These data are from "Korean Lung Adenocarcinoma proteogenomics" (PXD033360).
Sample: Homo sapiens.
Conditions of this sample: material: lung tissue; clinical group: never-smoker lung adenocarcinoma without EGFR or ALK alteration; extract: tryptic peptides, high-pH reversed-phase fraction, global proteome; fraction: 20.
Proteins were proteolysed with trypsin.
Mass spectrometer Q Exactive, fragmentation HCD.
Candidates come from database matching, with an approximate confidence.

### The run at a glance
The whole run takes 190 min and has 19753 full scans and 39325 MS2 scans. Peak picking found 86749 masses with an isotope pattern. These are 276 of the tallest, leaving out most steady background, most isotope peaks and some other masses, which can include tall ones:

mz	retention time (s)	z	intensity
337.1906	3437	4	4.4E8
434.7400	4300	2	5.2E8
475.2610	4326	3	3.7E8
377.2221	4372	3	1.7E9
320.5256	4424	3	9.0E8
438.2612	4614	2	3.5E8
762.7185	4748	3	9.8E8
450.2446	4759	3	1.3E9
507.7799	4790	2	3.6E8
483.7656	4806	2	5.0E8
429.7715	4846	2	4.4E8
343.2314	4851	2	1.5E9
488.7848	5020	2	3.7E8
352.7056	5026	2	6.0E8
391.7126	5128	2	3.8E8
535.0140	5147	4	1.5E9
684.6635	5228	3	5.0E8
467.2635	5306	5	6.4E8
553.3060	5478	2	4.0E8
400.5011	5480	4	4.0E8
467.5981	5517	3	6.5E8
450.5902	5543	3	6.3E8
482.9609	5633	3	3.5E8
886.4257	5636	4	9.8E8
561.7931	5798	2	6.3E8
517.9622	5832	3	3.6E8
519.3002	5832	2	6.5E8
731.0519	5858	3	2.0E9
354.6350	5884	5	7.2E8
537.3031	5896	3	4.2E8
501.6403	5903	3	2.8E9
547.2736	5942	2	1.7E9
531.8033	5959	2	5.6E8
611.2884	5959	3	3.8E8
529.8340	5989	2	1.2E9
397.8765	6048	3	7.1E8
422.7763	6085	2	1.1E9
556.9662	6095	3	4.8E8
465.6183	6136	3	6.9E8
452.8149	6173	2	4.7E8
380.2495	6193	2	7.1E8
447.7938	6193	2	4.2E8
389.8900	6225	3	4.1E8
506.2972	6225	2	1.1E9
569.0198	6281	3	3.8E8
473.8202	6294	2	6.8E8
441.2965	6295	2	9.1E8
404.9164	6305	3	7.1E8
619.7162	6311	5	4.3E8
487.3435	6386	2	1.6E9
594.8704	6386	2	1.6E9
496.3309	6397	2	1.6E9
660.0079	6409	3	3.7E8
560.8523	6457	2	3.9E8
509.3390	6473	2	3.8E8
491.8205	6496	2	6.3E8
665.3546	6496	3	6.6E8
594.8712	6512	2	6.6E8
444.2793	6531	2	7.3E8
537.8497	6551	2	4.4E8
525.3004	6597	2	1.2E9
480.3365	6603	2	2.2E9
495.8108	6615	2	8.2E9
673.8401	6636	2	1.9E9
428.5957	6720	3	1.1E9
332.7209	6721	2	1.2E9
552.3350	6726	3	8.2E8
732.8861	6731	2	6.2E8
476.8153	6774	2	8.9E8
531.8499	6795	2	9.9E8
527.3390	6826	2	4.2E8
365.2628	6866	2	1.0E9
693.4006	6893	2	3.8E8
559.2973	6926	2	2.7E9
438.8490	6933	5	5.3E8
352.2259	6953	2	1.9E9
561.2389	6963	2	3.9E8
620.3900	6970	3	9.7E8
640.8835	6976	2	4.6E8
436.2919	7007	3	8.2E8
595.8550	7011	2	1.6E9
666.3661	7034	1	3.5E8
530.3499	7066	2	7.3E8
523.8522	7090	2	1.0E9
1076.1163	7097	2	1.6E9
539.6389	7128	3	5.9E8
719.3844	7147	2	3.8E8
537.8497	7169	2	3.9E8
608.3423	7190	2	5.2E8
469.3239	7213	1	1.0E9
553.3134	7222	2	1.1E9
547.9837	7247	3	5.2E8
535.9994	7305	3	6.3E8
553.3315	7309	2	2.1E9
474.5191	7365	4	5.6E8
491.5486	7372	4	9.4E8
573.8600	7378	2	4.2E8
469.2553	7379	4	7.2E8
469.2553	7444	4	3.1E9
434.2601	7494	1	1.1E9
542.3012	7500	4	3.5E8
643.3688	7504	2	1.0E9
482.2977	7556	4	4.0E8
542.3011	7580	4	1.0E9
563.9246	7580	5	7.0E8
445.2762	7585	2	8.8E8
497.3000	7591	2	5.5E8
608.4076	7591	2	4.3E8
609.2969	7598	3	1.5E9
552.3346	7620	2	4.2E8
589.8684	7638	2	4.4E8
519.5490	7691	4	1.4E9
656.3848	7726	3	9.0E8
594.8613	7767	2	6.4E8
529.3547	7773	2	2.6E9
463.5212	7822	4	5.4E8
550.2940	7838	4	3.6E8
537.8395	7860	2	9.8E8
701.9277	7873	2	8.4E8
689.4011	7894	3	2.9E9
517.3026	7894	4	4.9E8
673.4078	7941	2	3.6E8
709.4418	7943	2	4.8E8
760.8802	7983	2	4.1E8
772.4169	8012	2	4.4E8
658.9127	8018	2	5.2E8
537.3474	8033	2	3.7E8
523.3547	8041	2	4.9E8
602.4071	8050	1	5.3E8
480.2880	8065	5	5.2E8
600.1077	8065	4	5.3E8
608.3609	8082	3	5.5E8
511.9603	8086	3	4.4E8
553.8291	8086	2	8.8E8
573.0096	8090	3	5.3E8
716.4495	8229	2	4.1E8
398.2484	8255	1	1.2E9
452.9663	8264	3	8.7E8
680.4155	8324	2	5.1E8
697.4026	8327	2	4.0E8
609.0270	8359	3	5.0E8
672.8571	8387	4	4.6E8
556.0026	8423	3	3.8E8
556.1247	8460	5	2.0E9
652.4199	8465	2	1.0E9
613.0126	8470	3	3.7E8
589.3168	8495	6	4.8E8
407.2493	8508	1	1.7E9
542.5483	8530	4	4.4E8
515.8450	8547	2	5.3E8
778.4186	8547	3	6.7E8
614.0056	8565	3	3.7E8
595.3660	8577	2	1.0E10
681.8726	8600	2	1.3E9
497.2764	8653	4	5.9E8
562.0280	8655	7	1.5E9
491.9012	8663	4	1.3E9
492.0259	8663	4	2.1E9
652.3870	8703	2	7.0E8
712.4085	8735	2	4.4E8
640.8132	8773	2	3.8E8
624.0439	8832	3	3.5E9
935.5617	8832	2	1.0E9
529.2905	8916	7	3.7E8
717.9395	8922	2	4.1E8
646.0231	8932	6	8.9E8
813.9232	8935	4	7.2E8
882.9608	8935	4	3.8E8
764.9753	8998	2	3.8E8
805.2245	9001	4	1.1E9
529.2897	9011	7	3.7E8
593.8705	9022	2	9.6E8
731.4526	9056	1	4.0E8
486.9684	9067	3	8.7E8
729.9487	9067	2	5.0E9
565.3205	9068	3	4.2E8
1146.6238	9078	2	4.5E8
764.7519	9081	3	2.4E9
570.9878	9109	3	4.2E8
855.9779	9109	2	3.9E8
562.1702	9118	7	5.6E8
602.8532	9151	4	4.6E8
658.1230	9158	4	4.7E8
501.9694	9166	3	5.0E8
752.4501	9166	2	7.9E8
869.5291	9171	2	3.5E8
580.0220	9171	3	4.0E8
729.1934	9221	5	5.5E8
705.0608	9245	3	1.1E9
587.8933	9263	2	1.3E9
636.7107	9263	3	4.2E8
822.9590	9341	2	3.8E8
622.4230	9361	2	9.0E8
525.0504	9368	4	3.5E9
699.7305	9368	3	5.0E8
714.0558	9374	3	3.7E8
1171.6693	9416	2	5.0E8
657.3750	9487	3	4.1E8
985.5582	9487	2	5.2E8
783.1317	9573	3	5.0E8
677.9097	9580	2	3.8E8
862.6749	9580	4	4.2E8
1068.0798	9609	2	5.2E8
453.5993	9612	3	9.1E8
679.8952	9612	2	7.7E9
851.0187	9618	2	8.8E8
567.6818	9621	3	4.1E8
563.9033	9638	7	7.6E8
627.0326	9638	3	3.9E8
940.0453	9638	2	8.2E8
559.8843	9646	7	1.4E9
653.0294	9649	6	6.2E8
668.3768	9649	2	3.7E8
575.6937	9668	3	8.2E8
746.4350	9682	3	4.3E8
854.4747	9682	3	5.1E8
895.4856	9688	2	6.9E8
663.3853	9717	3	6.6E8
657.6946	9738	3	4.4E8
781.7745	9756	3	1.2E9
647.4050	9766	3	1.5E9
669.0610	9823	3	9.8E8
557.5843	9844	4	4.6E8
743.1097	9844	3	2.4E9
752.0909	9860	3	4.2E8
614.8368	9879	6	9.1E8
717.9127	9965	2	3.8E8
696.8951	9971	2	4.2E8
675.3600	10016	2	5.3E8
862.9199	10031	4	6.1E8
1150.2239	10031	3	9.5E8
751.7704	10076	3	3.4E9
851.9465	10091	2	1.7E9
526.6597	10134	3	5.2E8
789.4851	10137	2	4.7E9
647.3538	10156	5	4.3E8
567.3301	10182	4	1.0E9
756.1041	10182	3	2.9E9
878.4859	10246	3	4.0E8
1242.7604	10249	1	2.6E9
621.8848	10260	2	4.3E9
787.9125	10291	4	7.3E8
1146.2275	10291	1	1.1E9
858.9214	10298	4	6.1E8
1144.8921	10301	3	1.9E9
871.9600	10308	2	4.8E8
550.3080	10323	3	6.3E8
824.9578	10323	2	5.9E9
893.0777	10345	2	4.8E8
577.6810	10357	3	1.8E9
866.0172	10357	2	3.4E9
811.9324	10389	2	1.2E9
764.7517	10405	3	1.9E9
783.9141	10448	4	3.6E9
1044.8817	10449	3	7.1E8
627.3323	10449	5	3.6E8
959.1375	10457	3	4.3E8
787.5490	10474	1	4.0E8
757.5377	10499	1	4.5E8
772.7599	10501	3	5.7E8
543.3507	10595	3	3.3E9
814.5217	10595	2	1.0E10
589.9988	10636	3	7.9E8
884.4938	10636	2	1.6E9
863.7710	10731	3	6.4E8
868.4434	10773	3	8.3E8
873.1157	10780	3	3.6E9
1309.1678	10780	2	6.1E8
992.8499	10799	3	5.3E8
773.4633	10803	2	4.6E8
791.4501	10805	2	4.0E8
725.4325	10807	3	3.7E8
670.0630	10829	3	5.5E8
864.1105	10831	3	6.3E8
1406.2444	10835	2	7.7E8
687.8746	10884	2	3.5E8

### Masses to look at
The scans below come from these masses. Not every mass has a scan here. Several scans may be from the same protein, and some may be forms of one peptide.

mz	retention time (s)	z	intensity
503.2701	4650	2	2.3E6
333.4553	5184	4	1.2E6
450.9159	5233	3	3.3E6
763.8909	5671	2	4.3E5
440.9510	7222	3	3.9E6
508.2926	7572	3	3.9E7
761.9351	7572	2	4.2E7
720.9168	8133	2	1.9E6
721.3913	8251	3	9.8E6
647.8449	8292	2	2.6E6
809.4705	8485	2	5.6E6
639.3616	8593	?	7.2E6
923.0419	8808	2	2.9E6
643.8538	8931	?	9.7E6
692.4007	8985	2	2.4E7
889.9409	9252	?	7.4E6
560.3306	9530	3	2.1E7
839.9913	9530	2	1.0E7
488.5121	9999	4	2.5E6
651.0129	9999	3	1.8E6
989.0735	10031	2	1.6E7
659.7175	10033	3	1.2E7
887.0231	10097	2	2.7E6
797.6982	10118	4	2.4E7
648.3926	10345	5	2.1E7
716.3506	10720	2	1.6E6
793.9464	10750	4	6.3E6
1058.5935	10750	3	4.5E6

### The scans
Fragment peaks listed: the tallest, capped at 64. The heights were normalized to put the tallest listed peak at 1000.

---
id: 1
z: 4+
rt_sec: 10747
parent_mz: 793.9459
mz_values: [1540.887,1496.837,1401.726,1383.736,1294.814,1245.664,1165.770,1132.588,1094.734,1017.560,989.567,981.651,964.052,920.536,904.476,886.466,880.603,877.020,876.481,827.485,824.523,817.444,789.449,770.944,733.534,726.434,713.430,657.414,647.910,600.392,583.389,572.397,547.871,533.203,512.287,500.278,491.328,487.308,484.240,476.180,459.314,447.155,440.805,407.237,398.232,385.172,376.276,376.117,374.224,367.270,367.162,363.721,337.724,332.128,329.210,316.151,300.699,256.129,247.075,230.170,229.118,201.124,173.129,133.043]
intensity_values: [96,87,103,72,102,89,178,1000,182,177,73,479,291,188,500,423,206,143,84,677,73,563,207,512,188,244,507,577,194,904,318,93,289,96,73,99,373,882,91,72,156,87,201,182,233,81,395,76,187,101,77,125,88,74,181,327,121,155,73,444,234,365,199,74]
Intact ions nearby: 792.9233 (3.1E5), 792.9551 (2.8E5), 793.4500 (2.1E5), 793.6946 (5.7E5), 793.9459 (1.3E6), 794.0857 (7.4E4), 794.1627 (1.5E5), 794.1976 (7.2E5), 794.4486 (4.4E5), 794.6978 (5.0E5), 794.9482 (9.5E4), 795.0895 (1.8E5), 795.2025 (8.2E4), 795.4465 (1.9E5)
Peak labels: 133.043 = imm(C(cam)), 173.129 = internal SL-CO, 201.124 = internal SL, 229.118 = internal ID, 230.170 = intact tag, 247.075 = internal DM, 316.151 = internal SID, 332.128 = internal MEA, 367.270 = y_2^2+, 374.224 = b_2, 376.117 = internal DME, 376.276 = y_1, 440.805 = y_3^2+, 447.155 = internal DMEA, 459.314 = a_3, 476.180 = internal C(+57.02)SID, 487.308 = b_3, 491.328 = y_4^2+, 547.871 = y_5^2+, 572.397 = a_4, 583.389 = y_6^2+, 600.392 = b_4, 647.910 = y_7^2+, 657.414 = b_5, 713.430 = y_8^2+, 733.534 = y_2, 770.944 = y_9^2+, 789.449 = a_6, 817.444 = b_6, 827.485 = y_10^2+, 876.481 = a_7, 877.020 = y_11^2+, 880.603 = y_3, 886.466 = b_7-H2O, 904.476 = b_7, 920.536 = y_12^2+, 964.052 = y_13^2+, 981.651 = y_4, 989.567 = a_8, 1017.560 = b_8, 1094.734 = y_5, 1132.588 = b_9, 1165.770 = y_6, 1245.664 = b_10, 1294.814 = y_7, 1401.726 = b_12-H2O, 1540.887 = y_9
What it could be:
1) (+229.16)-GSLLGC(+57.02)SIDISSVLDMEAITFK(+229.16)K(+229.16) as its M+1 isotope (0.99)

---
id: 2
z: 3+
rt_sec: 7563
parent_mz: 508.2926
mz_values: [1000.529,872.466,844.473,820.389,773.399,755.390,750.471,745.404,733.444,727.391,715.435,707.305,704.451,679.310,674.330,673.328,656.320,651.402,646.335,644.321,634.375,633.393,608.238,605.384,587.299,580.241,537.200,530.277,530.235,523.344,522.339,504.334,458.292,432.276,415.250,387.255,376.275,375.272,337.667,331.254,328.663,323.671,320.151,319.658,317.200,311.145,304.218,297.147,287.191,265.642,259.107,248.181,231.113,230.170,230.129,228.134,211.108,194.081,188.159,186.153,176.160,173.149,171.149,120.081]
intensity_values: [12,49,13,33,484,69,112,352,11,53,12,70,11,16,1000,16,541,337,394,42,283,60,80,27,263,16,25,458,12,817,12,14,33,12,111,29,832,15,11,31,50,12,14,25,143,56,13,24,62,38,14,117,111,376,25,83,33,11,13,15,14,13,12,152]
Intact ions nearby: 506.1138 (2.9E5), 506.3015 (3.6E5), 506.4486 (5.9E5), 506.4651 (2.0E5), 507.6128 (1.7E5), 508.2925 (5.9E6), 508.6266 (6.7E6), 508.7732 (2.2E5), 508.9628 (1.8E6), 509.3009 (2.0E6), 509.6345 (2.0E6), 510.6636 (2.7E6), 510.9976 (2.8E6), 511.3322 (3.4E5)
Peak labels: 120.081 = imm(F), 228.134 = internal VQ, 230.170 = intact tag, 287.191 = b_1, 376.275 = y_1, 387.255 = a_2, 415.250 = b_2, 523.344 = y_2, 530.277 = b_3, 587.299 = b_4, 633.393 = y_3-H2O, 634.375 = y_3-NH3, 646.335 = a_5, 651.402 = y_3, 656.320 = b_5-H2O, 674.330 = b_5, 733.444 = y_4-NH3, 745.404 = a_6, 750.471 = y_4, 755.390 = b_6-H2O, 773.399 = b_6, 844.473 = a_7, 872.466 = b_7, 1000.529 = b_8
What it could be:
1) (+229.16)-GQDGSVVQFK(+229.16) (0.99)

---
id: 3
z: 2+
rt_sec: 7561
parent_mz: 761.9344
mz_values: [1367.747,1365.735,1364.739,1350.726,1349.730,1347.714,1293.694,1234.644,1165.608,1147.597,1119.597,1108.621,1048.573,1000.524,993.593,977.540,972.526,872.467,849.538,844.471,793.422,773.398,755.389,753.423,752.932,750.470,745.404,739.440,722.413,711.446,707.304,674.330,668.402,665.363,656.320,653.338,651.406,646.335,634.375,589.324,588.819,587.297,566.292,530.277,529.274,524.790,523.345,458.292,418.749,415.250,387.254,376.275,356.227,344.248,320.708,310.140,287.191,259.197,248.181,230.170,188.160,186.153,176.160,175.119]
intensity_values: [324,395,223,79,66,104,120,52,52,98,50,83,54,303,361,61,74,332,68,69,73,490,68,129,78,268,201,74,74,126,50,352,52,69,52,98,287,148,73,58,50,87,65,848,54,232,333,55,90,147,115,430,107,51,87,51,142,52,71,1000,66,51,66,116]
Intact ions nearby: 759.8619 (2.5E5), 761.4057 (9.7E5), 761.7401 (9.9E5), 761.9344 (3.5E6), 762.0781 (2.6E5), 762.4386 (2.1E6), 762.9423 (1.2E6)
The same neutral mass as scan 2, at another charge and at about the same time. Shared peaks include scan 2's b_5, b_6, b_7, b_8, y_1, y_2, y_3 and y_4.
Peak labels: 230.170 = intact tag, 259.197 = a_1, 287.191 = b_1, 376.275 = y_1, 387.254 = a_2, 415.250 = b_2, 523.345 = y_2, 530.277 = b_3, 587.297 = b_4, 634.375 = y_3-NH3, 646.335 = a_5, 651.406 = y_3, 656.320 = b_5-H2O, 674.330 = b_5, 745.404 = a_6, 750.470 = y_4, 752.932 = precursor-H2O^2+, 753.423 = precursor-NH3^2+, 755.389 = b_6-H2O, 773.398 = b_6, 844.471 = a_7, 849.538 = y_5, 872.467 = b_7, 972.526 = a_8, 993.593 = y_7, 1000.524 = b_8, 1108.621 = y_8, 1119.597 = a_9, 1147.597 = b_9
What it could be:
1) (+229.16)-GQDGSVVQFK(+229.16) (0.99)

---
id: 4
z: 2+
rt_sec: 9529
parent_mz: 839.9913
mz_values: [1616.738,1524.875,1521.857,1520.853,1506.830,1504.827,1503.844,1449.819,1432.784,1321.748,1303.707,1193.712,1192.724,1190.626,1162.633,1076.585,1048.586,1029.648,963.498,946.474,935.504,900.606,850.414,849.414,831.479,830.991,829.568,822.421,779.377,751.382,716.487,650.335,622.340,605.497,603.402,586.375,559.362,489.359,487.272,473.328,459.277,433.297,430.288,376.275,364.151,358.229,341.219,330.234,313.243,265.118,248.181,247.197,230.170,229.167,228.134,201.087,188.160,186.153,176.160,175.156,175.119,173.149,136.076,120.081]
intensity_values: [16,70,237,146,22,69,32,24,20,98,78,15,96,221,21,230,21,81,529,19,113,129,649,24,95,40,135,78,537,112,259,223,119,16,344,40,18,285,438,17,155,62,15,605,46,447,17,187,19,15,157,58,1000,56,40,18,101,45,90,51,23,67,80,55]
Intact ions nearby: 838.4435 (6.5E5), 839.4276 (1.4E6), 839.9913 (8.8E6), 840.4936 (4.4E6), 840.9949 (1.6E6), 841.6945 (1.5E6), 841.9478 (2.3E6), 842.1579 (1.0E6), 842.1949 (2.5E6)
Peak labels: 136.076 = imm(Y), 201.087 = internal EA, 228.134 = internal LN, 230.170 = intact tag, 330.234 = a_1, 341.219 = internal LLN, 358.229 = b_1, 364.151 = internal YEA, 376.275 = y_1, 459.277 = a_2, 487.272 = b_2, 489.359 = y_2, 586.375 = y_3-NH3, 603.402 = y_3, 622.340 = a_3, 650.335 = b_3, 716.487 = y_4, 751.382 = a_4, 779.377 = b_4, 822.421 = a_5, 829.568 = y_5, 830.991 = precursor-H2O^2+, 831.479 = precursor-NH3^2+, 850.414 = b_5, 900.606 = y_6, 935.504 = a_6, 946.474 = b_6-NH3, 963.498 = b_6, 1029.648 = y_7, 1048.586 = a_7, 1076.585 = b_7, 1162.633 = a_8, 1190.626 = b_8, 1303.707 = b_9, 1321.748 = y_9
What it could be:
1) (+229.16)-QEYEALLNIK(+229.16) (0.99)

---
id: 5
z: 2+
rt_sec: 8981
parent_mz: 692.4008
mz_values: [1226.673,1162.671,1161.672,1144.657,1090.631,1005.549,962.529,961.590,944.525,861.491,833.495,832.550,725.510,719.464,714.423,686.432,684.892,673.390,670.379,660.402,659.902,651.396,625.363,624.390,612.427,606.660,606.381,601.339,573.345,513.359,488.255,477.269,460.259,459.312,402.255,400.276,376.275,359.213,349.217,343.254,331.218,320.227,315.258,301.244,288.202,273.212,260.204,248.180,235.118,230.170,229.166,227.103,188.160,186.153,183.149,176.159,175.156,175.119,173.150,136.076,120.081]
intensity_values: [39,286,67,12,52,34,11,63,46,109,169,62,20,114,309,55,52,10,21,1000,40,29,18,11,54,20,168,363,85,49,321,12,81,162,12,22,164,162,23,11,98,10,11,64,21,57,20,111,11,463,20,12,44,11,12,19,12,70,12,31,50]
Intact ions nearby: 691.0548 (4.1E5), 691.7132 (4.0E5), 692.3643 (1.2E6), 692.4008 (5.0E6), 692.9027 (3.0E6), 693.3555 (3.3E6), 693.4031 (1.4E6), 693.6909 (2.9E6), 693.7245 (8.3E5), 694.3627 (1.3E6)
Peak labels: 120.081 = imm(F), 230.170 = intact tag, 331.218 = a_1, 359.213 = b_1, 376.275 = y_1, 459.312 = y_2-CH4SO, 460.259 = a_2, 488.255 = b_2, 573.345 = a_3, 601.339 = b_3, 606.381 = y_3-CH4SO, 660.402 = precursor-CH4SO^2+, 670.379 = y_3, 686.432 = a_4, 714.423 = b_4, 719.464 = y_4-CH4SO, 832.550 = y_5-CH4SO, 833.495 = a_5, 861.491 = b_5, 944.525 = b_6-CH4SO, 961.590 = y_6-CH4SO
What it could be:
1) (+229.16)-EELLFM(+15.99)K(+229.16) (0.99)

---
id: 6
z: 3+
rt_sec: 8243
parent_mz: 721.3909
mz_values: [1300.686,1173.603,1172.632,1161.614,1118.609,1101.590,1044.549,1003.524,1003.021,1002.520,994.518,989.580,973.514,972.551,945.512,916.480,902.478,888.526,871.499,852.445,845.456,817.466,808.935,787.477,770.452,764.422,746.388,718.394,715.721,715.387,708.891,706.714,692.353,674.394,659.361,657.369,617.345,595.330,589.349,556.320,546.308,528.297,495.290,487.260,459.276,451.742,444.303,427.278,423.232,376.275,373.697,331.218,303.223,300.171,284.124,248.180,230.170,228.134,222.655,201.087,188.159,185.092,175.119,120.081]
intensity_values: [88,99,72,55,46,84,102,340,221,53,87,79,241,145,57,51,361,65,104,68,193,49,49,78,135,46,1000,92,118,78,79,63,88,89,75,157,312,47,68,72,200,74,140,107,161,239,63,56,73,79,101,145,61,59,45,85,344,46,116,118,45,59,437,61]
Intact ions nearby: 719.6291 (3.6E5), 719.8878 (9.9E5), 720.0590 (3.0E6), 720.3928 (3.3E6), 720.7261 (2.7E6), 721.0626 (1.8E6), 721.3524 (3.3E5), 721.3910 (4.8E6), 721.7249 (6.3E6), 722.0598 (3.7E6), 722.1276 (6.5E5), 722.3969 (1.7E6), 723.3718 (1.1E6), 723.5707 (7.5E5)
Peak labels: 175.119 = y_1, 201.087 = internal AE, 222.655 = y_3^2+, 228.134 = internal VGA, 230.170 = intact tag, 303.223 = a_1, 331.218 = b_1, 427.278 = y_3-NH3, 444.303 = y_3, 459.276 = b_2, 495.290 = y_8^2+, 528.297 = b_3-H2O, 546.308 = b_3, 556.320 = y_4-NH3, 589.349 = a_4, 595.330 = y_10^2+, 617.345 = b_4, 657.369 = y_5-NH3, 659.361 = y_12^2+, 674.394 = y_5, 708.891 = y_13^2+, 715.387 = precursor-H2O^3+, 715.721 = precursor-NH3^3+, 718.394 = a_5, 746.388 = b_5, 770.452 = y_6-NH3, 787.477 = y_6, 808.935 = y_15^2+, 817.466 = a_6, 845.456 = b_6, 852.445 = y_16^2+, 871.499 = y_7-NH3, 888.526 = y_7, 902.478 = b_7, 916.480 = y_17^2+, 972.551 = y_8-NH3, 973.514 = b_8, 989.580 = y_8, 1044.549 = b_9, 1101.590 = y_9-NH3, 1118.609 = y_9, 1172.632 = y_10-NH3, 1173.603 = b_10, 1300.686 = y_12-NH3
What it could be:
1) (+229.16)-TQSAEVGAAETTLTELRR (0.99)

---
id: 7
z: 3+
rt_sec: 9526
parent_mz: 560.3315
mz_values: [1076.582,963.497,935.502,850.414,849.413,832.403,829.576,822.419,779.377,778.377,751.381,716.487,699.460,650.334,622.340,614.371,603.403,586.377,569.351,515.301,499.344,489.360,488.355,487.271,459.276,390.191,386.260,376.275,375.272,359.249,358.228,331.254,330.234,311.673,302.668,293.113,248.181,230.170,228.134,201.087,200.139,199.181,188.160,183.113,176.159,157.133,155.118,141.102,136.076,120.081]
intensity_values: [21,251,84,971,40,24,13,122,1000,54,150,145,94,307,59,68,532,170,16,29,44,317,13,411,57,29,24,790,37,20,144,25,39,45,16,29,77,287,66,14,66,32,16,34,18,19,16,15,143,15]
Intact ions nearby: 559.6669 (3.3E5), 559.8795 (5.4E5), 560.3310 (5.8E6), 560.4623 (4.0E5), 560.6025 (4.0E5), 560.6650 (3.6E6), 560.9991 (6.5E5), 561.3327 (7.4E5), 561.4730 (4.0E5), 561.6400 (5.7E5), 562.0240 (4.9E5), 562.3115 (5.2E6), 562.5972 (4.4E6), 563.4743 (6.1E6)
The same neutral mass as scan 4, at another charge and at about the same time. Shared peaks include that scan's b_5, b_6, b_7, y_1, y_2, y_3, y_4 and y_5.
Peak labels: 136.076 = imm(Y), 200.139 = internal LN-CO, 201.087 = internal EA, 228.134 = internal LN, 230.170 = intact tag, 293.113 = internal EY, 330.234 = a_1, 358.228 = b_1, 359.249 = y_1-NH3, 376.275 = y_1, 459.276 = a_2, 487.271 = b_2, 489.360 = y_2, 586.377 = y_3-NH3, 603.403 = y_3, 622.340 = a_3, 650.334 = b_3, 699.460 = y_4-NH3, 716.487 = y_4, 751.381 = a_4, 779.377 = b_4, 822.419 = a_5, 829.576 = y_5, 832.403 = b_5-H2O, 850.414 = b_5, 935.502 = a_6, 963.497 = b_6, 1076.582 = b_7
What it could be:
1) (+229.16)-QEYEALLNIK(+229.16) (0.99)

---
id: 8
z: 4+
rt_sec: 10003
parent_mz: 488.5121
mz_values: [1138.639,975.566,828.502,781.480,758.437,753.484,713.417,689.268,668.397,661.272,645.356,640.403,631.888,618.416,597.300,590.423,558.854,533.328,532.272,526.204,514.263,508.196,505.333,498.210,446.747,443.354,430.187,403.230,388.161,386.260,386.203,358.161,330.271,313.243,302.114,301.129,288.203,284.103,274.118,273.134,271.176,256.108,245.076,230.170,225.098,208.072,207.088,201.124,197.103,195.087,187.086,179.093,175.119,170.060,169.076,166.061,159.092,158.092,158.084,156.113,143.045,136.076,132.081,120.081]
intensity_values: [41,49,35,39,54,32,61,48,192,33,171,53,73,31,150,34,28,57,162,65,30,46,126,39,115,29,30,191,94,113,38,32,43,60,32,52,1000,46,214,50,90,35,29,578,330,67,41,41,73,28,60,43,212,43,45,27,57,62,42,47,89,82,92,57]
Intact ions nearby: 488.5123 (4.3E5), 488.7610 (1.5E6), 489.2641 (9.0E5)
Peak labels: 120.081 = imm(F), 136.076 = imm(Y), 158.092 = y_1-NH3, 159.092 = imm(W), 175.119 = y_1, 197.103 = internal SH-CO, 207.088 = internal SH-H2O, 225.098 = internal SH, 230.170 = intact tag, 245.076 = internal ED, 271.176 = y_2-NH3, 273.134 = internal HY-CO, 274.118 = a_2, 284.103 = b_2-H2O, 288.203 = y_2, 301.129 = internal HY, 302.114 = b_2, 358.161 = internal IED, 386.203 = y_3-NH3, 388.161 = internal SHY, 403.230 = y_3, 498.210 = a_4, 505.333 = internal FK(+229.16), 508.196 = b_4-H2O, 514.263 = y_4-H2O, 526.204 = b_4, 532.272 = y_4, 597.300 = b_7^2+, 618.416 = internal FK(+229.16)I, 631.888 = y_8^2+, 645.356 = y_5, 661.272 = a_5, 668.397 = internal YFK(+229.16), 689.268 = b_5, 713.417 = y_9^2+, 758.437 = y_6, 781.480 = internal YFK(+229.16)I
What it could be:
1) DWSHYFK(+229.16)IIEDLR (0.99)

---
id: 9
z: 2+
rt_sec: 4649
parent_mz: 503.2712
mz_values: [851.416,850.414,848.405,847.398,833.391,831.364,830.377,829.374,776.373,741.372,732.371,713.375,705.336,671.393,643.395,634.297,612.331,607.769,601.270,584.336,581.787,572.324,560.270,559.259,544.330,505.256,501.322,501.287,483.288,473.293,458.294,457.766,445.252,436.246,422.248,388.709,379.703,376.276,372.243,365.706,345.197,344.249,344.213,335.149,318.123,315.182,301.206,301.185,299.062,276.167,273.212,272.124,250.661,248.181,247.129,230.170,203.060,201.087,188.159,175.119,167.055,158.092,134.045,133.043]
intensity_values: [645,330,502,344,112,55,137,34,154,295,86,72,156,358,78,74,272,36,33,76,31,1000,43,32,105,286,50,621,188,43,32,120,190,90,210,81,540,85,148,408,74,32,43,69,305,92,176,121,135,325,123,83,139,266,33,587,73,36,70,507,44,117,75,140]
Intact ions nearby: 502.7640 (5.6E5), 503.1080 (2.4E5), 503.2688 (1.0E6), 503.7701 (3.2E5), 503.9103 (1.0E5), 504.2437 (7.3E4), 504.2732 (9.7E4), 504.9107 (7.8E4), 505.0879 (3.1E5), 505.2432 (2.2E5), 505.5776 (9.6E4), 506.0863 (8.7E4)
Peak labels: 133.043 = imm(C(cam)), 158.092 = y_1-NH3, 175.119 = y_1, 230.170 = intact tag, 272.124 = internal AEA, 273.212 = a_1, 301.206 = b_1, 318.123 = y_2-NH3, 335.149 = y_2, 344.249 = a_2, 372.243 = b_2, 473.293 = a_3, 501.287 = b_3, 505.256 = y_4, 544.330 = a_4, 572.324 = b_4, 634.297 = y_5, 643.395 = a_5, 671.393 = b_5, 705.336 = y_6
What it could be:
1) (+229.16)-AAEAVC(+57.02)R (0.99)

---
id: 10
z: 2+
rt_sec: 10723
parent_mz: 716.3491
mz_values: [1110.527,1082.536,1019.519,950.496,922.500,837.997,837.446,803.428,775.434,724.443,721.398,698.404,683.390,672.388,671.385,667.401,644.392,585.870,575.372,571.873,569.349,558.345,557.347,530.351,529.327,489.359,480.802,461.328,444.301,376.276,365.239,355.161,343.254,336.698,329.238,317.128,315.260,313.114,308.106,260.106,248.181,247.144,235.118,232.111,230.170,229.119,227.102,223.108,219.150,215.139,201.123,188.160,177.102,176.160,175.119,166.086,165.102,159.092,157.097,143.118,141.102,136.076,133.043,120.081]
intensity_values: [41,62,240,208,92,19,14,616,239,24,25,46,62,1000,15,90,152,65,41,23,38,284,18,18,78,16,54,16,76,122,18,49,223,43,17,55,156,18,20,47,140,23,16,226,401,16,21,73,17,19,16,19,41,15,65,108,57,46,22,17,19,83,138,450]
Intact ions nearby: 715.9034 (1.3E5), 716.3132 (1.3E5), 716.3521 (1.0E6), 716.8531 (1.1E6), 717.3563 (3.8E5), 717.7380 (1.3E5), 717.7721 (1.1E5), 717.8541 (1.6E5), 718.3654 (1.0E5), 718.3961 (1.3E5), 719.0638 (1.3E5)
Peak labels: 120.081 = imm(F), 133.043 = imm(C(cam)), 157.097 = internal VG, 166.086 = y_1, 223.108 = y_2, 230.170 = intact tag, 232.111 = internal C(+57.02)V-CO, 260.106 = internal C(+57.02)V, 308.106 = internal FC(+57.02), 315.260 = a_1, 317.128 = internal C(+57.02)VG, 343.254 = b_1, 444.301 = b_2, 530.351 = a_3, 558.345 = b_3, 644.392 = a_4, 672.388 = b_4, 775.434 = a_5, 803.428 = b_5, 922.500 = a_6, 950.496 = b_6, 1082.536 = a_7, 1110.527 = b_7
What it could be:
1) (+229.16)-ITNNMFC(+57.02)VGF (0.99)

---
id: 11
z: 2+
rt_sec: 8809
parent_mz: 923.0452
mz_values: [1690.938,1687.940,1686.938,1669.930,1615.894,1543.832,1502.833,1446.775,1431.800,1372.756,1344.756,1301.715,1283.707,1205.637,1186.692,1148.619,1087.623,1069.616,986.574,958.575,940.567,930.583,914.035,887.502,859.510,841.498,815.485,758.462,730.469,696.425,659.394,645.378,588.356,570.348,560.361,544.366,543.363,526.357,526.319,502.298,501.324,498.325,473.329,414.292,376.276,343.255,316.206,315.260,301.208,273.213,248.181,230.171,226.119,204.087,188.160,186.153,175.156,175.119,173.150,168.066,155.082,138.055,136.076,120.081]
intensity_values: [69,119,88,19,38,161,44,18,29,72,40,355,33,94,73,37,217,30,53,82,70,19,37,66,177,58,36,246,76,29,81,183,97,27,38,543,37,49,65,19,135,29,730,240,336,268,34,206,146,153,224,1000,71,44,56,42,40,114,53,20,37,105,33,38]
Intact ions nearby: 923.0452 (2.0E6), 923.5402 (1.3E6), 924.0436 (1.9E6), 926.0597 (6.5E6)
Peak labels: 230.171 = intact tag, 315.260 = a_1, 343.255 = b_1, 376.276 = y_1, 414.292 = b_2, 473.329 = y_2, 501.324 = b_3, 526.357 = y_3-H2O, 544.366 = y_3, 560.361 = a_4, 570.348 = b_4-H2O, 588.356 = b_4, 645.378 = b_5, 659.394 = y_4, 730.469 = a_6, 758.462 = b_6, 841.498 = b_7-H2O, 859.510 = b_7, 887.502 = y_6, 914.035 = precursor-H2O^2+, 930.583 = a_8, 940.567 = b_8-H2O, 958.575 = b_8, 986.574 = y_7, 1069.616 = b_9-H2O, 1087.623 = b_9, 1186.692 = b_10, 1283.707 = b_11-H2O, 1301.715 = b_11, 1344.756 = y_11, 1372.756 = b_12, 1431.800 = y_12, 1502.833 = y_13
What it could be:
1) (+229.16)-IASSGLTVEVDAPK(+229.16) (0.90)

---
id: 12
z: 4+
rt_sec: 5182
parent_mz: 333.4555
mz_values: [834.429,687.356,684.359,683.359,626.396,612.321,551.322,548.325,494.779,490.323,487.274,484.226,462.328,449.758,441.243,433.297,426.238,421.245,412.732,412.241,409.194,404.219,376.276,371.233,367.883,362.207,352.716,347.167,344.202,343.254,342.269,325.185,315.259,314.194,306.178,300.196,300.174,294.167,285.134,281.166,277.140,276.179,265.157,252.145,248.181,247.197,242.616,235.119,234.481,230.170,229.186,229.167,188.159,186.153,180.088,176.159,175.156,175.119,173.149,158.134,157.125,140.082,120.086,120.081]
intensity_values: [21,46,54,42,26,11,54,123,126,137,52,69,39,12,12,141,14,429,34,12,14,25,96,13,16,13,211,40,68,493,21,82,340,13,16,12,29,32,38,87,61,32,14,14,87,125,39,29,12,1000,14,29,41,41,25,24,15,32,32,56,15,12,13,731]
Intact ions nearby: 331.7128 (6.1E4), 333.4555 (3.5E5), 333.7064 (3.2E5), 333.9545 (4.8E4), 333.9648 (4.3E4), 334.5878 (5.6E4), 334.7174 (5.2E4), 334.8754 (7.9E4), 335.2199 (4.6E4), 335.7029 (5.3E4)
Peak labels: 120.081 = imm(F), 230.170 = intact tag, 281.166 = y_5^3+, 285.134 = internal FH, 294.167 = internal HR, 300.174 = b_5^3+, 314.194 = b_3^2+, 315.259 = a_1, 343.254 = b_1, 344.202 = y_4-NH3^2+, 352.716 = y_4^2+, 376.276 = y_1, 409.194 = internal HRD, 412.241 = y_5-H2O^2+, 412.732 = y_5-NH3^2+, 421.245 = y_5^2+, 433.297 = y_2, 441.243 = b_5-NH3^2+, 449.758 = b_5^2+, 462.328 = a_2, 490.323 = b_2, 494.779 = y_6^2+, 548.325 = y_3
What it could be:
1) (+229.16)-IFHRDGK(+229.16) (0.99)

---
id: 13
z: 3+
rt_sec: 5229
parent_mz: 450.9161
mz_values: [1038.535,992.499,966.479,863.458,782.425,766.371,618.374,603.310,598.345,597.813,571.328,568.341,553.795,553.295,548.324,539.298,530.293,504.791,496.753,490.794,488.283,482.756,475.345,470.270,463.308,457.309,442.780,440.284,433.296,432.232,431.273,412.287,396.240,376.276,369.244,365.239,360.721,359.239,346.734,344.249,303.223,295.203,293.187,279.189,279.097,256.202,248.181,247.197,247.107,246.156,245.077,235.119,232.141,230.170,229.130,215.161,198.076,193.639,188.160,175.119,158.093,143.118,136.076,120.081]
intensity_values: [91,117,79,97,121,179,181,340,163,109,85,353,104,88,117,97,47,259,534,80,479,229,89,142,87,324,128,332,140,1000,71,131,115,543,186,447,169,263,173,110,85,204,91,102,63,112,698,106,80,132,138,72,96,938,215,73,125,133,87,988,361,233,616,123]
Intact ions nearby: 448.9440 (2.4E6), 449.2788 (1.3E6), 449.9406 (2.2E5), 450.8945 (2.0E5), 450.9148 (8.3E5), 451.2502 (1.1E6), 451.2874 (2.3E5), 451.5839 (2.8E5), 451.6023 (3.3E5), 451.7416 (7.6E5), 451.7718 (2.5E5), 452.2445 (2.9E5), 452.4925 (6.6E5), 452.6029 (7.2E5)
Peak labels: 136.076 = imm(Y), 158.093 = y_1-NH3, 175.119 = y_1, 193.639 = b_1^2+, 229.130 = y_2-NH3, 230.170 = intact tag, 245.077 = internal DE, 246.156 = y_2, 279.097 = internal YD, 293.187 = b_3^2+, 359.239 = y_3, 432.232 = b_5^2+, 440.284 = b_2-NH3, 457.309 = b_2, 470.270 = y_4-H2O, 488.283 = y_4, 496.753 = b_6^2+, 553.295 = b_7^2+, 553.795 = b_7^2+ isotope, 568.341 = b_3-NH3, 603.310 = y_5, 766.371 = y_6, 863.458 = b_5, 992.499 = b_6
What it could be:
1) (+229.16)-RAQYDELAR (0.99)

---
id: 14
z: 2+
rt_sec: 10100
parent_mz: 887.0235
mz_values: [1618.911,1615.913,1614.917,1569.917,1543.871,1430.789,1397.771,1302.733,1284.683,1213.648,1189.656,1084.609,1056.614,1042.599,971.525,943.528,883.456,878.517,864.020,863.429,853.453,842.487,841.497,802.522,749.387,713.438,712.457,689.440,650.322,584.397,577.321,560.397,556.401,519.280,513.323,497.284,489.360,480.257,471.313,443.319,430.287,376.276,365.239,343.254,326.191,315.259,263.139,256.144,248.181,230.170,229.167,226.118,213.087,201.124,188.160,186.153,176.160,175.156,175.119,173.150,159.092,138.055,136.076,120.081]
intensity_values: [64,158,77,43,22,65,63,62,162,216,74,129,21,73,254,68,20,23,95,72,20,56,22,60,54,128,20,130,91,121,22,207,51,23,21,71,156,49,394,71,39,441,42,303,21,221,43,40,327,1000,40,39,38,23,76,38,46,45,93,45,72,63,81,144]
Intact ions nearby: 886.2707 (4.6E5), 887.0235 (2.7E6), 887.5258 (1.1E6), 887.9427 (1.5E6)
Peak labels: 230.170 = intact tag, 315.259 = a_1, 343.254 = b_1, 376.276 = y_1, 443.319 = a_2, 471.313 = b_2, 489.360 = y_2, 556.401 = a_3, 560.397 = y_3, 584.397 = b_3, 689.440 = y_4, 713.438 = b_4, 802.522 = y_5, 842.487 = b_5, 878.517 = precursor-NH3^2+, 943.528 = a_6, 971.525 = b_6, 1042.599 = y_7-H2O, 1056.614 = a_7, 1084.609 = b_7, 1189.656 = y_8, 1213.648 = b_8, 1284.683 = b_9, 1302.733 = y_9, 1397.771 = b_10, 1430.789 = y_10
What it could be:
1) (+229.16)-LQLET(+27.99)EIEALK(+229.16) (0.90)

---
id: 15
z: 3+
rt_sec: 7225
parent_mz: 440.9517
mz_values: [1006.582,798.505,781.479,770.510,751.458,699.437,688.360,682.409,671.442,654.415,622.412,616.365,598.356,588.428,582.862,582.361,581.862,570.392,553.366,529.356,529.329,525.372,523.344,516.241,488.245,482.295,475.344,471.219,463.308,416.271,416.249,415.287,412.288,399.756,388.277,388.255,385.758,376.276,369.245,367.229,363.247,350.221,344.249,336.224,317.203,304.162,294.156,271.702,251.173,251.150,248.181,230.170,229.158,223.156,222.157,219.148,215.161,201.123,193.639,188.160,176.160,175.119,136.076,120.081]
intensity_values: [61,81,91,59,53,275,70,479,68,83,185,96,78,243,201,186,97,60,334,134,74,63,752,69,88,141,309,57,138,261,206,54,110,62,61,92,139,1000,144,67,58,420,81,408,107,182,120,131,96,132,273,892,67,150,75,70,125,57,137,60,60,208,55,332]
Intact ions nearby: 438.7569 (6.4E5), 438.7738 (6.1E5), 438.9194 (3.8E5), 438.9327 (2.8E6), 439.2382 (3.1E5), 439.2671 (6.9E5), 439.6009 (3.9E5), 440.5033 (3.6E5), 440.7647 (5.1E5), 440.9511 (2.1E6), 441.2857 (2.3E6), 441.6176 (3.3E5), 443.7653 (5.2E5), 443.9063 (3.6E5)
Peak labels: 120.081 = imm(F), 193.639 = b_1^2+, 229.158 = b_2^2+, 230.170 = intact tag, 350.221 = b_4^2+, 367.229 = y_4-H2O^2+, 376.276 = y_1, 399.756 = b_5^2+, 523.344 = y_2, 553.366 = b_3-NH3, 570.392 = b_3, 622.412 = y_3, 671.442 = a_4, 682.409 = b_4-NH3, 699.437 = b_4, 751.458 = y_4, 770.510 = a_5, 781.479 = b_5-NH3, 798.505 = b_5
What it could be:
1) (+229.16)-RALEVFK(+229.16) (0.99)

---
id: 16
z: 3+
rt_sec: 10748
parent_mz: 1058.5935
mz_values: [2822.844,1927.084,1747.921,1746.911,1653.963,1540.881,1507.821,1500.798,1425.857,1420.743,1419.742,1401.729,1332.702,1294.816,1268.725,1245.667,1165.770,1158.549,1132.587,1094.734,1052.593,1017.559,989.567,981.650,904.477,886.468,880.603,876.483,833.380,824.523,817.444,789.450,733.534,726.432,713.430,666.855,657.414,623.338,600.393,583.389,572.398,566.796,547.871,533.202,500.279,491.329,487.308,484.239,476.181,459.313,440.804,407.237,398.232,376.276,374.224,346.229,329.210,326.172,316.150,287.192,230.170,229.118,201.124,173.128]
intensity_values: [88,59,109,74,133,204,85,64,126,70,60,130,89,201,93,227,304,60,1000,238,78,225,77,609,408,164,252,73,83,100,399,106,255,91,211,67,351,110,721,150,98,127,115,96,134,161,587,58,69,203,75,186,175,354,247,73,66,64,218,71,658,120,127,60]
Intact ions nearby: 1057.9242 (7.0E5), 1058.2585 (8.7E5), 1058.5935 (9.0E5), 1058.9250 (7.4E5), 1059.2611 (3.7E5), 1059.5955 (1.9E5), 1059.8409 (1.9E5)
Peak labels: 173.128 = internal SL-CO, 201.124 = internal SL, 229.118 = internal ID, 230.170 = intact tag, 287.192 = b_1, 316.150 = internal SID, 346.229 = a_2, 374.224 = b_2, 376.276 = y_1, 440.804 = y_3^2+, 459.313 = a_3, 476.181 = internal C(+57.02)SID, 487.308 = b_3, 491.329 = y_4^2+, 547.871 = y_5^2+, 572.398 = a_4, 583.389 = y_6^2+, 600.393 = b_4, 657.414 = b_5, 713.430 = y_8^2+, 733.534 = y_2, 789.450 = a_6, 817.444 = b_6, 876.483 = a_7, 880.603 = y_3, 886.468 = b_7-H2O, 904.477 = b_7, 981.650 = y_4, 989.567 = a_8, 1017.559 = b_8, 1094.734 = y_5, 1132.587 = b_9, 1165.770 = y_6, 1245.667 = b_10, 1294.816 = y_7, 1332.702 = b_11, 1401.729 = b_12-H2O, 1419.742 = b_12, 1420.743 = b_12 isotope, 1425.857 = y_8, 1500.798 = b_13-H2O, 1540.881 = y_9, 1653.963 = y_10, 1746.911 = b_15, 1747.921 = b_15 isotope, 1927.084 = y_13
What it could be:
1) (+229.16)-GSLLGC(+57.02)SIDISSVLDMEAITFK(+229.16)K(+229.16) as its M+2 isotope (0.99)

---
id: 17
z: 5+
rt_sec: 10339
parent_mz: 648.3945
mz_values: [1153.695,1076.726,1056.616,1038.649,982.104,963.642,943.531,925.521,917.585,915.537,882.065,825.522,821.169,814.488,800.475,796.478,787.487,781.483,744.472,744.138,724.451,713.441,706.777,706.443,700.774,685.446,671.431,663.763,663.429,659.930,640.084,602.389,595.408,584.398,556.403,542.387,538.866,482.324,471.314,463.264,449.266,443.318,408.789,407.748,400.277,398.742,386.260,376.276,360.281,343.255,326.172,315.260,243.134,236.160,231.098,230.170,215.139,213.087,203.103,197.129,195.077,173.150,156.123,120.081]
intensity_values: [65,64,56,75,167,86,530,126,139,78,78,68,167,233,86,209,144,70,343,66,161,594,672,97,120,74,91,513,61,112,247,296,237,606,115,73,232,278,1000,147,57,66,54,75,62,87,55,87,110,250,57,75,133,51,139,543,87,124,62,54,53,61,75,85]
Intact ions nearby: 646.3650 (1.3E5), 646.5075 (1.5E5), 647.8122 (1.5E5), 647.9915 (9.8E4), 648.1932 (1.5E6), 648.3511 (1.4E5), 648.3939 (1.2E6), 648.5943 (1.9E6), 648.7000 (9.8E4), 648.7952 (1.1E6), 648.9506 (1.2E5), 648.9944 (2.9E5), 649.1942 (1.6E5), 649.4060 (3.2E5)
Against scan 14, the neutral mass is about 1464.90 Da heavier. Recurring here: scan 14's b_1, b_2, b_3, b_4 and y_1.
Peak labels: 120.081 = imm(F), 230.170 = intact tag, 315.260 = a_1, 343.255 = b_1, 376.276 = y_1, 443.318 = a_2, 471.314 = b_2, 542.387 = internal ALK(+229.16), 556.403 = a_3, 584.398 = b_3, 671.431 = internal EALK(+229.16), 685.446 = a_4, 713.441 = b_4, 796.478 = b_5-H2O, 814.488 = b_5, 915.537 = a_6, 925.521 = b_6-H2O, 943.531 = b_6, 963.642 = y_4-CH4SO, 1056.616 = b_7, 1076.726 = y_5-CH4SO
What it could be:
1) (+229.16)-LQLETEIEALK(+229.16)EELLFM(+15.99)K(+229.16)K(+229.16) (0.90)

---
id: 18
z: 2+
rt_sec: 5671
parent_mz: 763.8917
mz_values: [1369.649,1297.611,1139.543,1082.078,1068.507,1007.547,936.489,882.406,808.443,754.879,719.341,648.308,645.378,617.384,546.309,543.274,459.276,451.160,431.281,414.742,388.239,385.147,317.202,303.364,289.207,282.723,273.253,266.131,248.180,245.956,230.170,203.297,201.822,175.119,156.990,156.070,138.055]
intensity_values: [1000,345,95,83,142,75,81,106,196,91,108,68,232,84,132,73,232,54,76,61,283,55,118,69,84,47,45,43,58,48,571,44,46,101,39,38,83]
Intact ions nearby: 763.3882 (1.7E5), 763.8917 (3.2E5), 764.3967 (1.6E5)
Peak labels: 175.119 = y_1, 230.170 = intact tag, 289.207 = a_1, 317.202 = b_1, 388.239 = b_2, 431.281 = a_3, 459.276 = b_3, 546.309 = b_4, 617.384 = a_5, 645.378 = b_5, 648.308 = y_8, 719.341 = y_9, 808.443 = b_6, 882.406 = y_10, 1068.507 = y_12, 1139.543 = y_13
What it could be:
1) (+229.16)-SAASVYAGAGGSGSR (0.99)

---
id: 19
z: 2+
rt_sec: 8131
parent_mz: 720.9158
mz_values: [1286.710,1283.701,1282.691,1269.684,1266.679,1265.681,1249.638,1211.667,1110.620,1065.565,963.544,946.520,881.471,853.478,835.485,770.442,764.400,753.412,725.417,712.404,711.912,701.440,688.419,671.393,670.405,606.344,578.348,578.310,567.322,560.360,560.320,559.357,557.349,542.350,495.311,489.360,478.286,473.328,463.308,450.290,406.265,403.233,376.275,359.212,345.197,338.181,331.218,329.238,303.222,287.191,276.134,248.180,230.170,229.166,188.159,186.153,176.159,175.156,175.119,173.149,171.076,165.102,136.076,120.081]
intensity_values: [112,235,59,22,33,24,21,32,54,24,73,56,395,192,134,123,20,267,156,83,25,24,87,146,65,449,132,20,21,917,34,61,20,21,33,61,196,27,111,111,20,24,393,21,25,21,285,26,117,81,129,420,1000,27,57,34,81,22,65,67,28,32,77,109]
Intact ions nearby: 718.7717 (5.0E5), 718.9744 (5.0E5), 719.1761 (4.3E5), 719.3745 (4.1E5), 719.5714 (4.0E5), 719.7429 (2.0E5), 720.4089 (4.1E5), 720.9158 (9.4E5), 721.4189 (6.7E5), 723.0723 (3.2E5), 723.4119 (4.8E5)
Peak labels: 120.081 = imm(F), 230.170 = intact tag, 276.134 = internal FQ, 303.222 = a_1, 331.218 = b_1, 376.275 = y_1, 450.290 = a_2, 463.308 = y_2, 478.286 = b_2, 542.350 = y_3-H2O, 560.360 = y_3, 578.348 = a_3, 606.344 = b_3, 670.405 = y_4-H2O, 671.393 = y_4-NH3, 688.419 = y_4, 711.912 = precursor-H2O^2+, 712.404 = precursor-NH3^2+, 725.417 = a_4, 753.412 = b_4, 835.485 = y_5, 853.478 = a_5, 881.471 = b_5, 946.520 = y_6-NH3, 963.544 = y_6, 1065.565 = b_7, 1110.620 = y_7
What it could be:
1) (+229.16)-TFQFQPSK(+229.16) (0.99)

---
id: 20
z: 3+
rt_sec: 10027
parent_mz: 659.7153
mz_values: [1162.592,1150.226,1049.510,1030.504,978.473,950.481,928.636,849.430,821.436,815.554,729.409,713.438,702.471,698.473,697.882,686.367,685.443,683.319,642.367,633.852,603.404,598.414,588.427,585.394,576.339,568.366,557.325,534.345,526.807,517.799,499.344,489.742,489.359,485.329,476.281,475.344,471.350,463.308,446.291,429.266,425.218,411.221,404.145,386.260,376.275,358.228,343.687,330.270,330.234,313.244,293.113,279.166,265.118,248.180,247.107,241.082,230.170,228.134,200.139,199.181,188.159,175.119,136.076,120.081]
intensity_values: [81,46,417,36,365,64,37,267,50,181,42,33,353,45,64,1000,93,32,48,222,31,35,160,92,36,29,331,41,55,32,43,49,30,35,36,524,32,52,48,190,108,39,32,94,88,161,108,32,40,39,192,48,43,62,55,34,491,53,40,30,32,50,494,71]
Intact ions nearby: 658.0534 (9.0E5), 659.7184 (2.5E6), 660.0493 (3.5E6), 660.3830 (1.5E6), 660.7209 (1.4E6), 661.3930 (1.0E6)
Peak labels: 136.076 = imm(Y), 200.139 = internal LN-CO, 228.134 = internal LN, 230.170 = intact tag, 265.118 = internal EY-CO, 293.113 = internal EY, 330.234 = a_1, 358.228 = b_1, 429.266 = b_2, 471.350 = internal IK(+229.16), 475.344 = y_2, 557.325 = b_3, 585.394 = internal NIK(+229.16), 588.427 = y_3, 685.443 = y_4-NH3, 686.367 = b_4, 698.473 = internal LNIK(+229.16), 702.471 = y_4, 815.554 = y_5, 821.436 = a_5, 849.430 = b_5, 928.636 = y_6, 950.481 = a_6, 978.473 = b_6, 1049.510 = b_7, 1162.592 = b_8
What it could be:
1) (+229.16)-QAQEYEALLNIK(+229.16)V (0.99)

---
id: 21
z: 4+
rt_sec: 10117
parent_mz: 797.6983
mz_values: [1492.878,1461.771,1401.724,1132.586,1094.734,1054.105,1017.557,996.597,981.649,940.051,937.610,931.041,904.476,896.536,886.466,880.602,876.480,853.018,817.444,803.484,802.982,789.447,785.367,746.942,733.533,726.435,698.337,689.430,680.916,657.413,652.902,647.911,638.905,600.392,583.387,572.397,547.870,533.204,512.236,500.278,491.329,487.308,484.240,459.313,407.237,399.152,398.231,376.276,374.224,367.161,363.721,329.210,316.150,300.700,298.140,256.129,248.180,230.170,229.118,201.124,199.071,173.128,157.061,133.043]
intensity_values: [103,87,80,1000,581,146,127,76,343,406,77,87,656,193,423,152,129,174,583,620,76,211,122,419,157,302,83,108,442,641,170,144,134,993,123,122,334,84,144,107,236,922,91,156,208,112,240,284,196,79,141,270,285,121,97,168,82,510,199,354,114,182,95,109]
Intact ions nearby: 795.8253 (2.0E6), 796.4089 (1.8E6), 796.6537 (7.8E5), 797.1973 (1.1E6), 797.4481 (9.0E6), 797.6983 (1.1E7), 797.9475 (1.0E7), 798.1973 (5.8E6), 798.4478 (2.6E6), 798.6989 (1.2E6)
Peak labels: 133.043 = imm(C(cam)), 173.128 = internal SL-CO, 201.124 = internal SL, 229.118 = internal ID, 230.170 = intact tag, 298.140 = internal SID-H2O, 316.150 = internal SID, 374.224 = b_2, 376.276 = y_1, 459.313 = a_3, 487.308 = b_3, 491.329 = y_4^2+, 547.870 = y_5^2+, 572.397 = a_4, 583.387 = y_6^2+, 600.392 = b_4, 638.905 = y_7-H2O^2+, 647.911 = y_7^2+, 657.413 = b_5, 733.533 = y_2, 789.447 = a_6, 817.444 = b_6, 876.480 = a_7, 880.602 = y_3, 886.466 = b_7-H2O, 904.476 = b_7, 981.649 = y_4, 1017.557 = b_8, 1094.734 = y_5, 1132.586 = b_9, 1401.724 = b_12-H2O, 1492.878 = y_9-CH4SO
What it could be:
1) (+229.16)-GSLLGC(+57.02)SIDISSVLDM(+15.99)EAITFK(+229.16)K(+229.16) (0.99)

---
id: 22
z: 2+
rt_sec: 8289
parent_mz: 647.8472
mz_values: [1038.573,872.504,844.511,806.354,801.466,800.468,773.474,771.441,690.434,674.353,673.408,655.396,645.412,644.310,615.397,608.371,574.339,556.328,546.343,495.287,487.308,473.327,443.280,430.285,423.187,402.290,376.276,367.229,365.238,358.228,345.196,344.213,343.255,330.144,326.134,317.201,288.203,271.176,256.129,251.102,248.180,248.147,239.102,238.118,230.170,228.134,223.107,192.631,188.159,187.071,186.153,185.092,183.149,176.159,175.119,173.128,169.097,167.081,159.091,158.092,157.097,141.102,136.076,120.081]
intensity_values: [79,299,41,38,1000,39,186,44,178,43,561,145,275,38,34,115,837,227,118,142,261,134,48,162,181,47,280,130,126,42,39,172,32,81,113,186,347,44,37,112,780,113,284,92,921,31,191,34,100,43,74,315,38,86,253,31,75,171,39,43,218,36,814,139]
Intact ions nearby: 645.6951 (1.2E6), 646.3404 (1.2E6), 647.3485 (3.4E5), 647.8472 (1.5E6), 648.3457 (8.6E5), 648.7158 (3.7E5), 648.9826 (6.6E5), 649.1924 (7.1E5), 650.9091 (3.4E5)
Peak labels: 136.076 = imm(Y), 141.102 = internal AP-CO, 157.097 = internal PS-CO, 167.081 = internal PS-H2O, 169.097 = internal AP, 185.092 = internal PS, 223.107 = internal SY-CO, 228.134 = internal VQ, 230.170 = intact tag, 238.118 = internal APS-H2O, 239.102 = y_2, 251.102 = internal SY, 256.129 = internal APS, 317.201 = b_1, 326.134 = y_3, 402.290 = a_2, 423.187 = y_4, 430.285 = b_2, 487.308 = b_3, 546.343 = a_4, 556.328 = b_4-H2O, 574.339 = b_4, 645.412 = a_5, 655.396 = b_5-H2O, 673.408 = b_5, 773.474 = a_6, 801.466 = b_6, 844.511 = a_7, 872.504 = b_7, 1038.573 = b_9-H2O
What it could be:
1) (+229.16)-SLGSVQAPSYG (0.99)

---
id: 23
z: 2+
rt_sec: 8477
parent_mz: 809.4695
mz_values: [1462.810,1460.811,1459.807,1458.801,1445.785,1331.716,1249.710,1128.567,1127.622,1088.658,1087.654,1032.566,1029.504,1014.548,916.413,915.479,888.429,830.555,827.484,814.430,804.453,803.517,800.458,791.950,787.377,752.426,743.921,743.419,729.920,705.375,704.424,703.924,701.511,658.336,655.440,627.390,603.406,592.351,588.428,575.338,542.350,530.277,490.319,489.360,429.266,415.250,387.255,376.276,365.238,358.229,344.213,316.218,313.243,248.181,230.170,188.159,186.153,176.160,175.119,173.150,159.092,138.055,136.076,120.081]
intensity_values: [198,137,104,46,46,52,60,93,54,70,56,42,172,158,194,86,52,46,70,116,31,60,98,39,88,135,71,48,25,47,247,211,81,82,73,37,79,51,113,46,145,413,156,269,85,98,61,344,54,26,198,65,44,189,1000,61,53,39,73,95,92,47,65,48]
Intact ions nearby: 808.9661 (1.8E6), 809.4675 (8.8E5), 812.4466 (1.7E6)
Peak labels: none
What it could be: no reliable match

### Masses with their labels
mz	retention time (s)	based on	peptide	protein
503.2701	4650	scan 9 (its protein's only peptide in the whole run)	(+229.16)-AAEAVC(+57.02)R	CD6 (rests on one peptide)
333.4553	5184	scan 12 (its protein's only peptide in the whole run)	(+229.16)-IFHRDGK(+229.16)	PIK3R1 (rests on one peptide)
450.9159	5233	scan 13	(+229.16)-RAQYDELAR	KRT18 (or a close relative)
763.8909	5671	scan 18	(+229.16)-SAASVYAGAGGSGSR	KRT18 (or a close relative)
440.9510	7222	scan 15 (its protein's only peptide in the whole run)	(+229.16)-RALEVFK(+229.16)	PSTPIP2 (rests on one peptide)
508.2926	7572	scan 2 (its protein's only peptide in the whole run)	(+229.16)-GQDGSVVQFK(+229.16)	SUMO3 (or a close relative) (rests on one peptide)
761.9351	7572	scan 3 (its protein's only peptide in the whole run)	(+229.16)-GQDGSVVQFK(+229.16)	SUMO3 (or a close relative) (rests on one peptide)
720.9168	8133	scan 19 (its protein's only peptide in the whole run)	(+229.16)-TFQFQPSK(+229.16)	SCARB1 (rests on one peptide)
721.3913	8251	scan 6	(+229.16)-TQSAEVGAAETTLTELRR	KRT18 (or a close relative)
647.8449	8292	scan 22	(+229.16)-SLGSVQAPSYG	KRT18 (or a close relative)
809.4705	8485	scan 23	no label	-
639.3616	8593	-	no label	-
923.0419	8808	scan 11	(+229.16)-IASSGLTVEVDAPK(+229.16)	KRT18 (or a close relative)
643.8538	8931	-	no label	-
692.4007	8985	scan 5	(+229.16)-EELLFM(+15.99)K(+229.16)	KRT18 (or a close relative)
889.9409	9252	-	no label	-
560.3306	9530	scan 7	(+229.16)-QEYEALLNIK(+229.16)	KRT18 (or a close relative)
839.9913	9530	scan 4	(+229.16)-QEYEALLNIK(+229.16)	KRT18 (or a close relative)
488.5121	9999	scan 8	DWSHYFK(+229.16)IIEDLR	KRT18 (or a close relative)
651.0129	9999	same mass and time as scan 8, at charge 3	DWSHYFK(+229.16)IIEDLR	KRT18 (or a close relative)
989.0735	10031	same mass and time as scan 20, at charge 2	(+229.16)-QAQEYEALLNIK(+229.16)V	KRT18 (or a close relative)
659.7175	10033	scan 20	(+229.16)-QAQEYEALLNIK(+229.16)V	KRT18 (or a close relative)
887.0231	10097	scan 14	(+229.16)-LQLET(+27.99)EIEALK(+229.16)	KRT18 (or a close relative)
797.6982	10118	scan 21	(+229.16)-GSLLGC(+57.02)SIDISSVLDM(+15.99)EAITFK(+229.16)K(+229.16)	CAPN1
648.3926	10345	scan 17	(+229.16)-LQLETEIEALK(+229.16)EELLFM(+15.99)K(+229.16)K(+229.16)	KRT18 (or a close relative)
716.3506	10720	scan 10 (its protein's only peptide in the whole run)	(+229.16)-ITNNMFC(+57.02)VGF	PRSS2 (rests on one peptide)
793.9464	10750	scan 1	(+229.16)-GSLLGC(+57.02)SIDISSVLDMEAITFK(+229.16)K(+229.16) as its M+1 isotope	CAPN1
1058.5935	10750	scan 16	(+229.16)-GSLLGC(+57.02)SIDISSVLDMEAITFK(+229.16)K(+229.16) as its M+2 isotope	CAPN1

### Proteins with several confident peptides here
- Scans 4, 5, 6, 7, 8, 11, 13, 14, 17, 18, 20 and 22: 11 peptides of Keratin, type I cytoskeletal 18 (KRT18, P05783). These scans cover residues 15-25, 31-45, 125-137, 197-215, 228-241, 253-261, 284-301 and 359-371 of its 430 residues.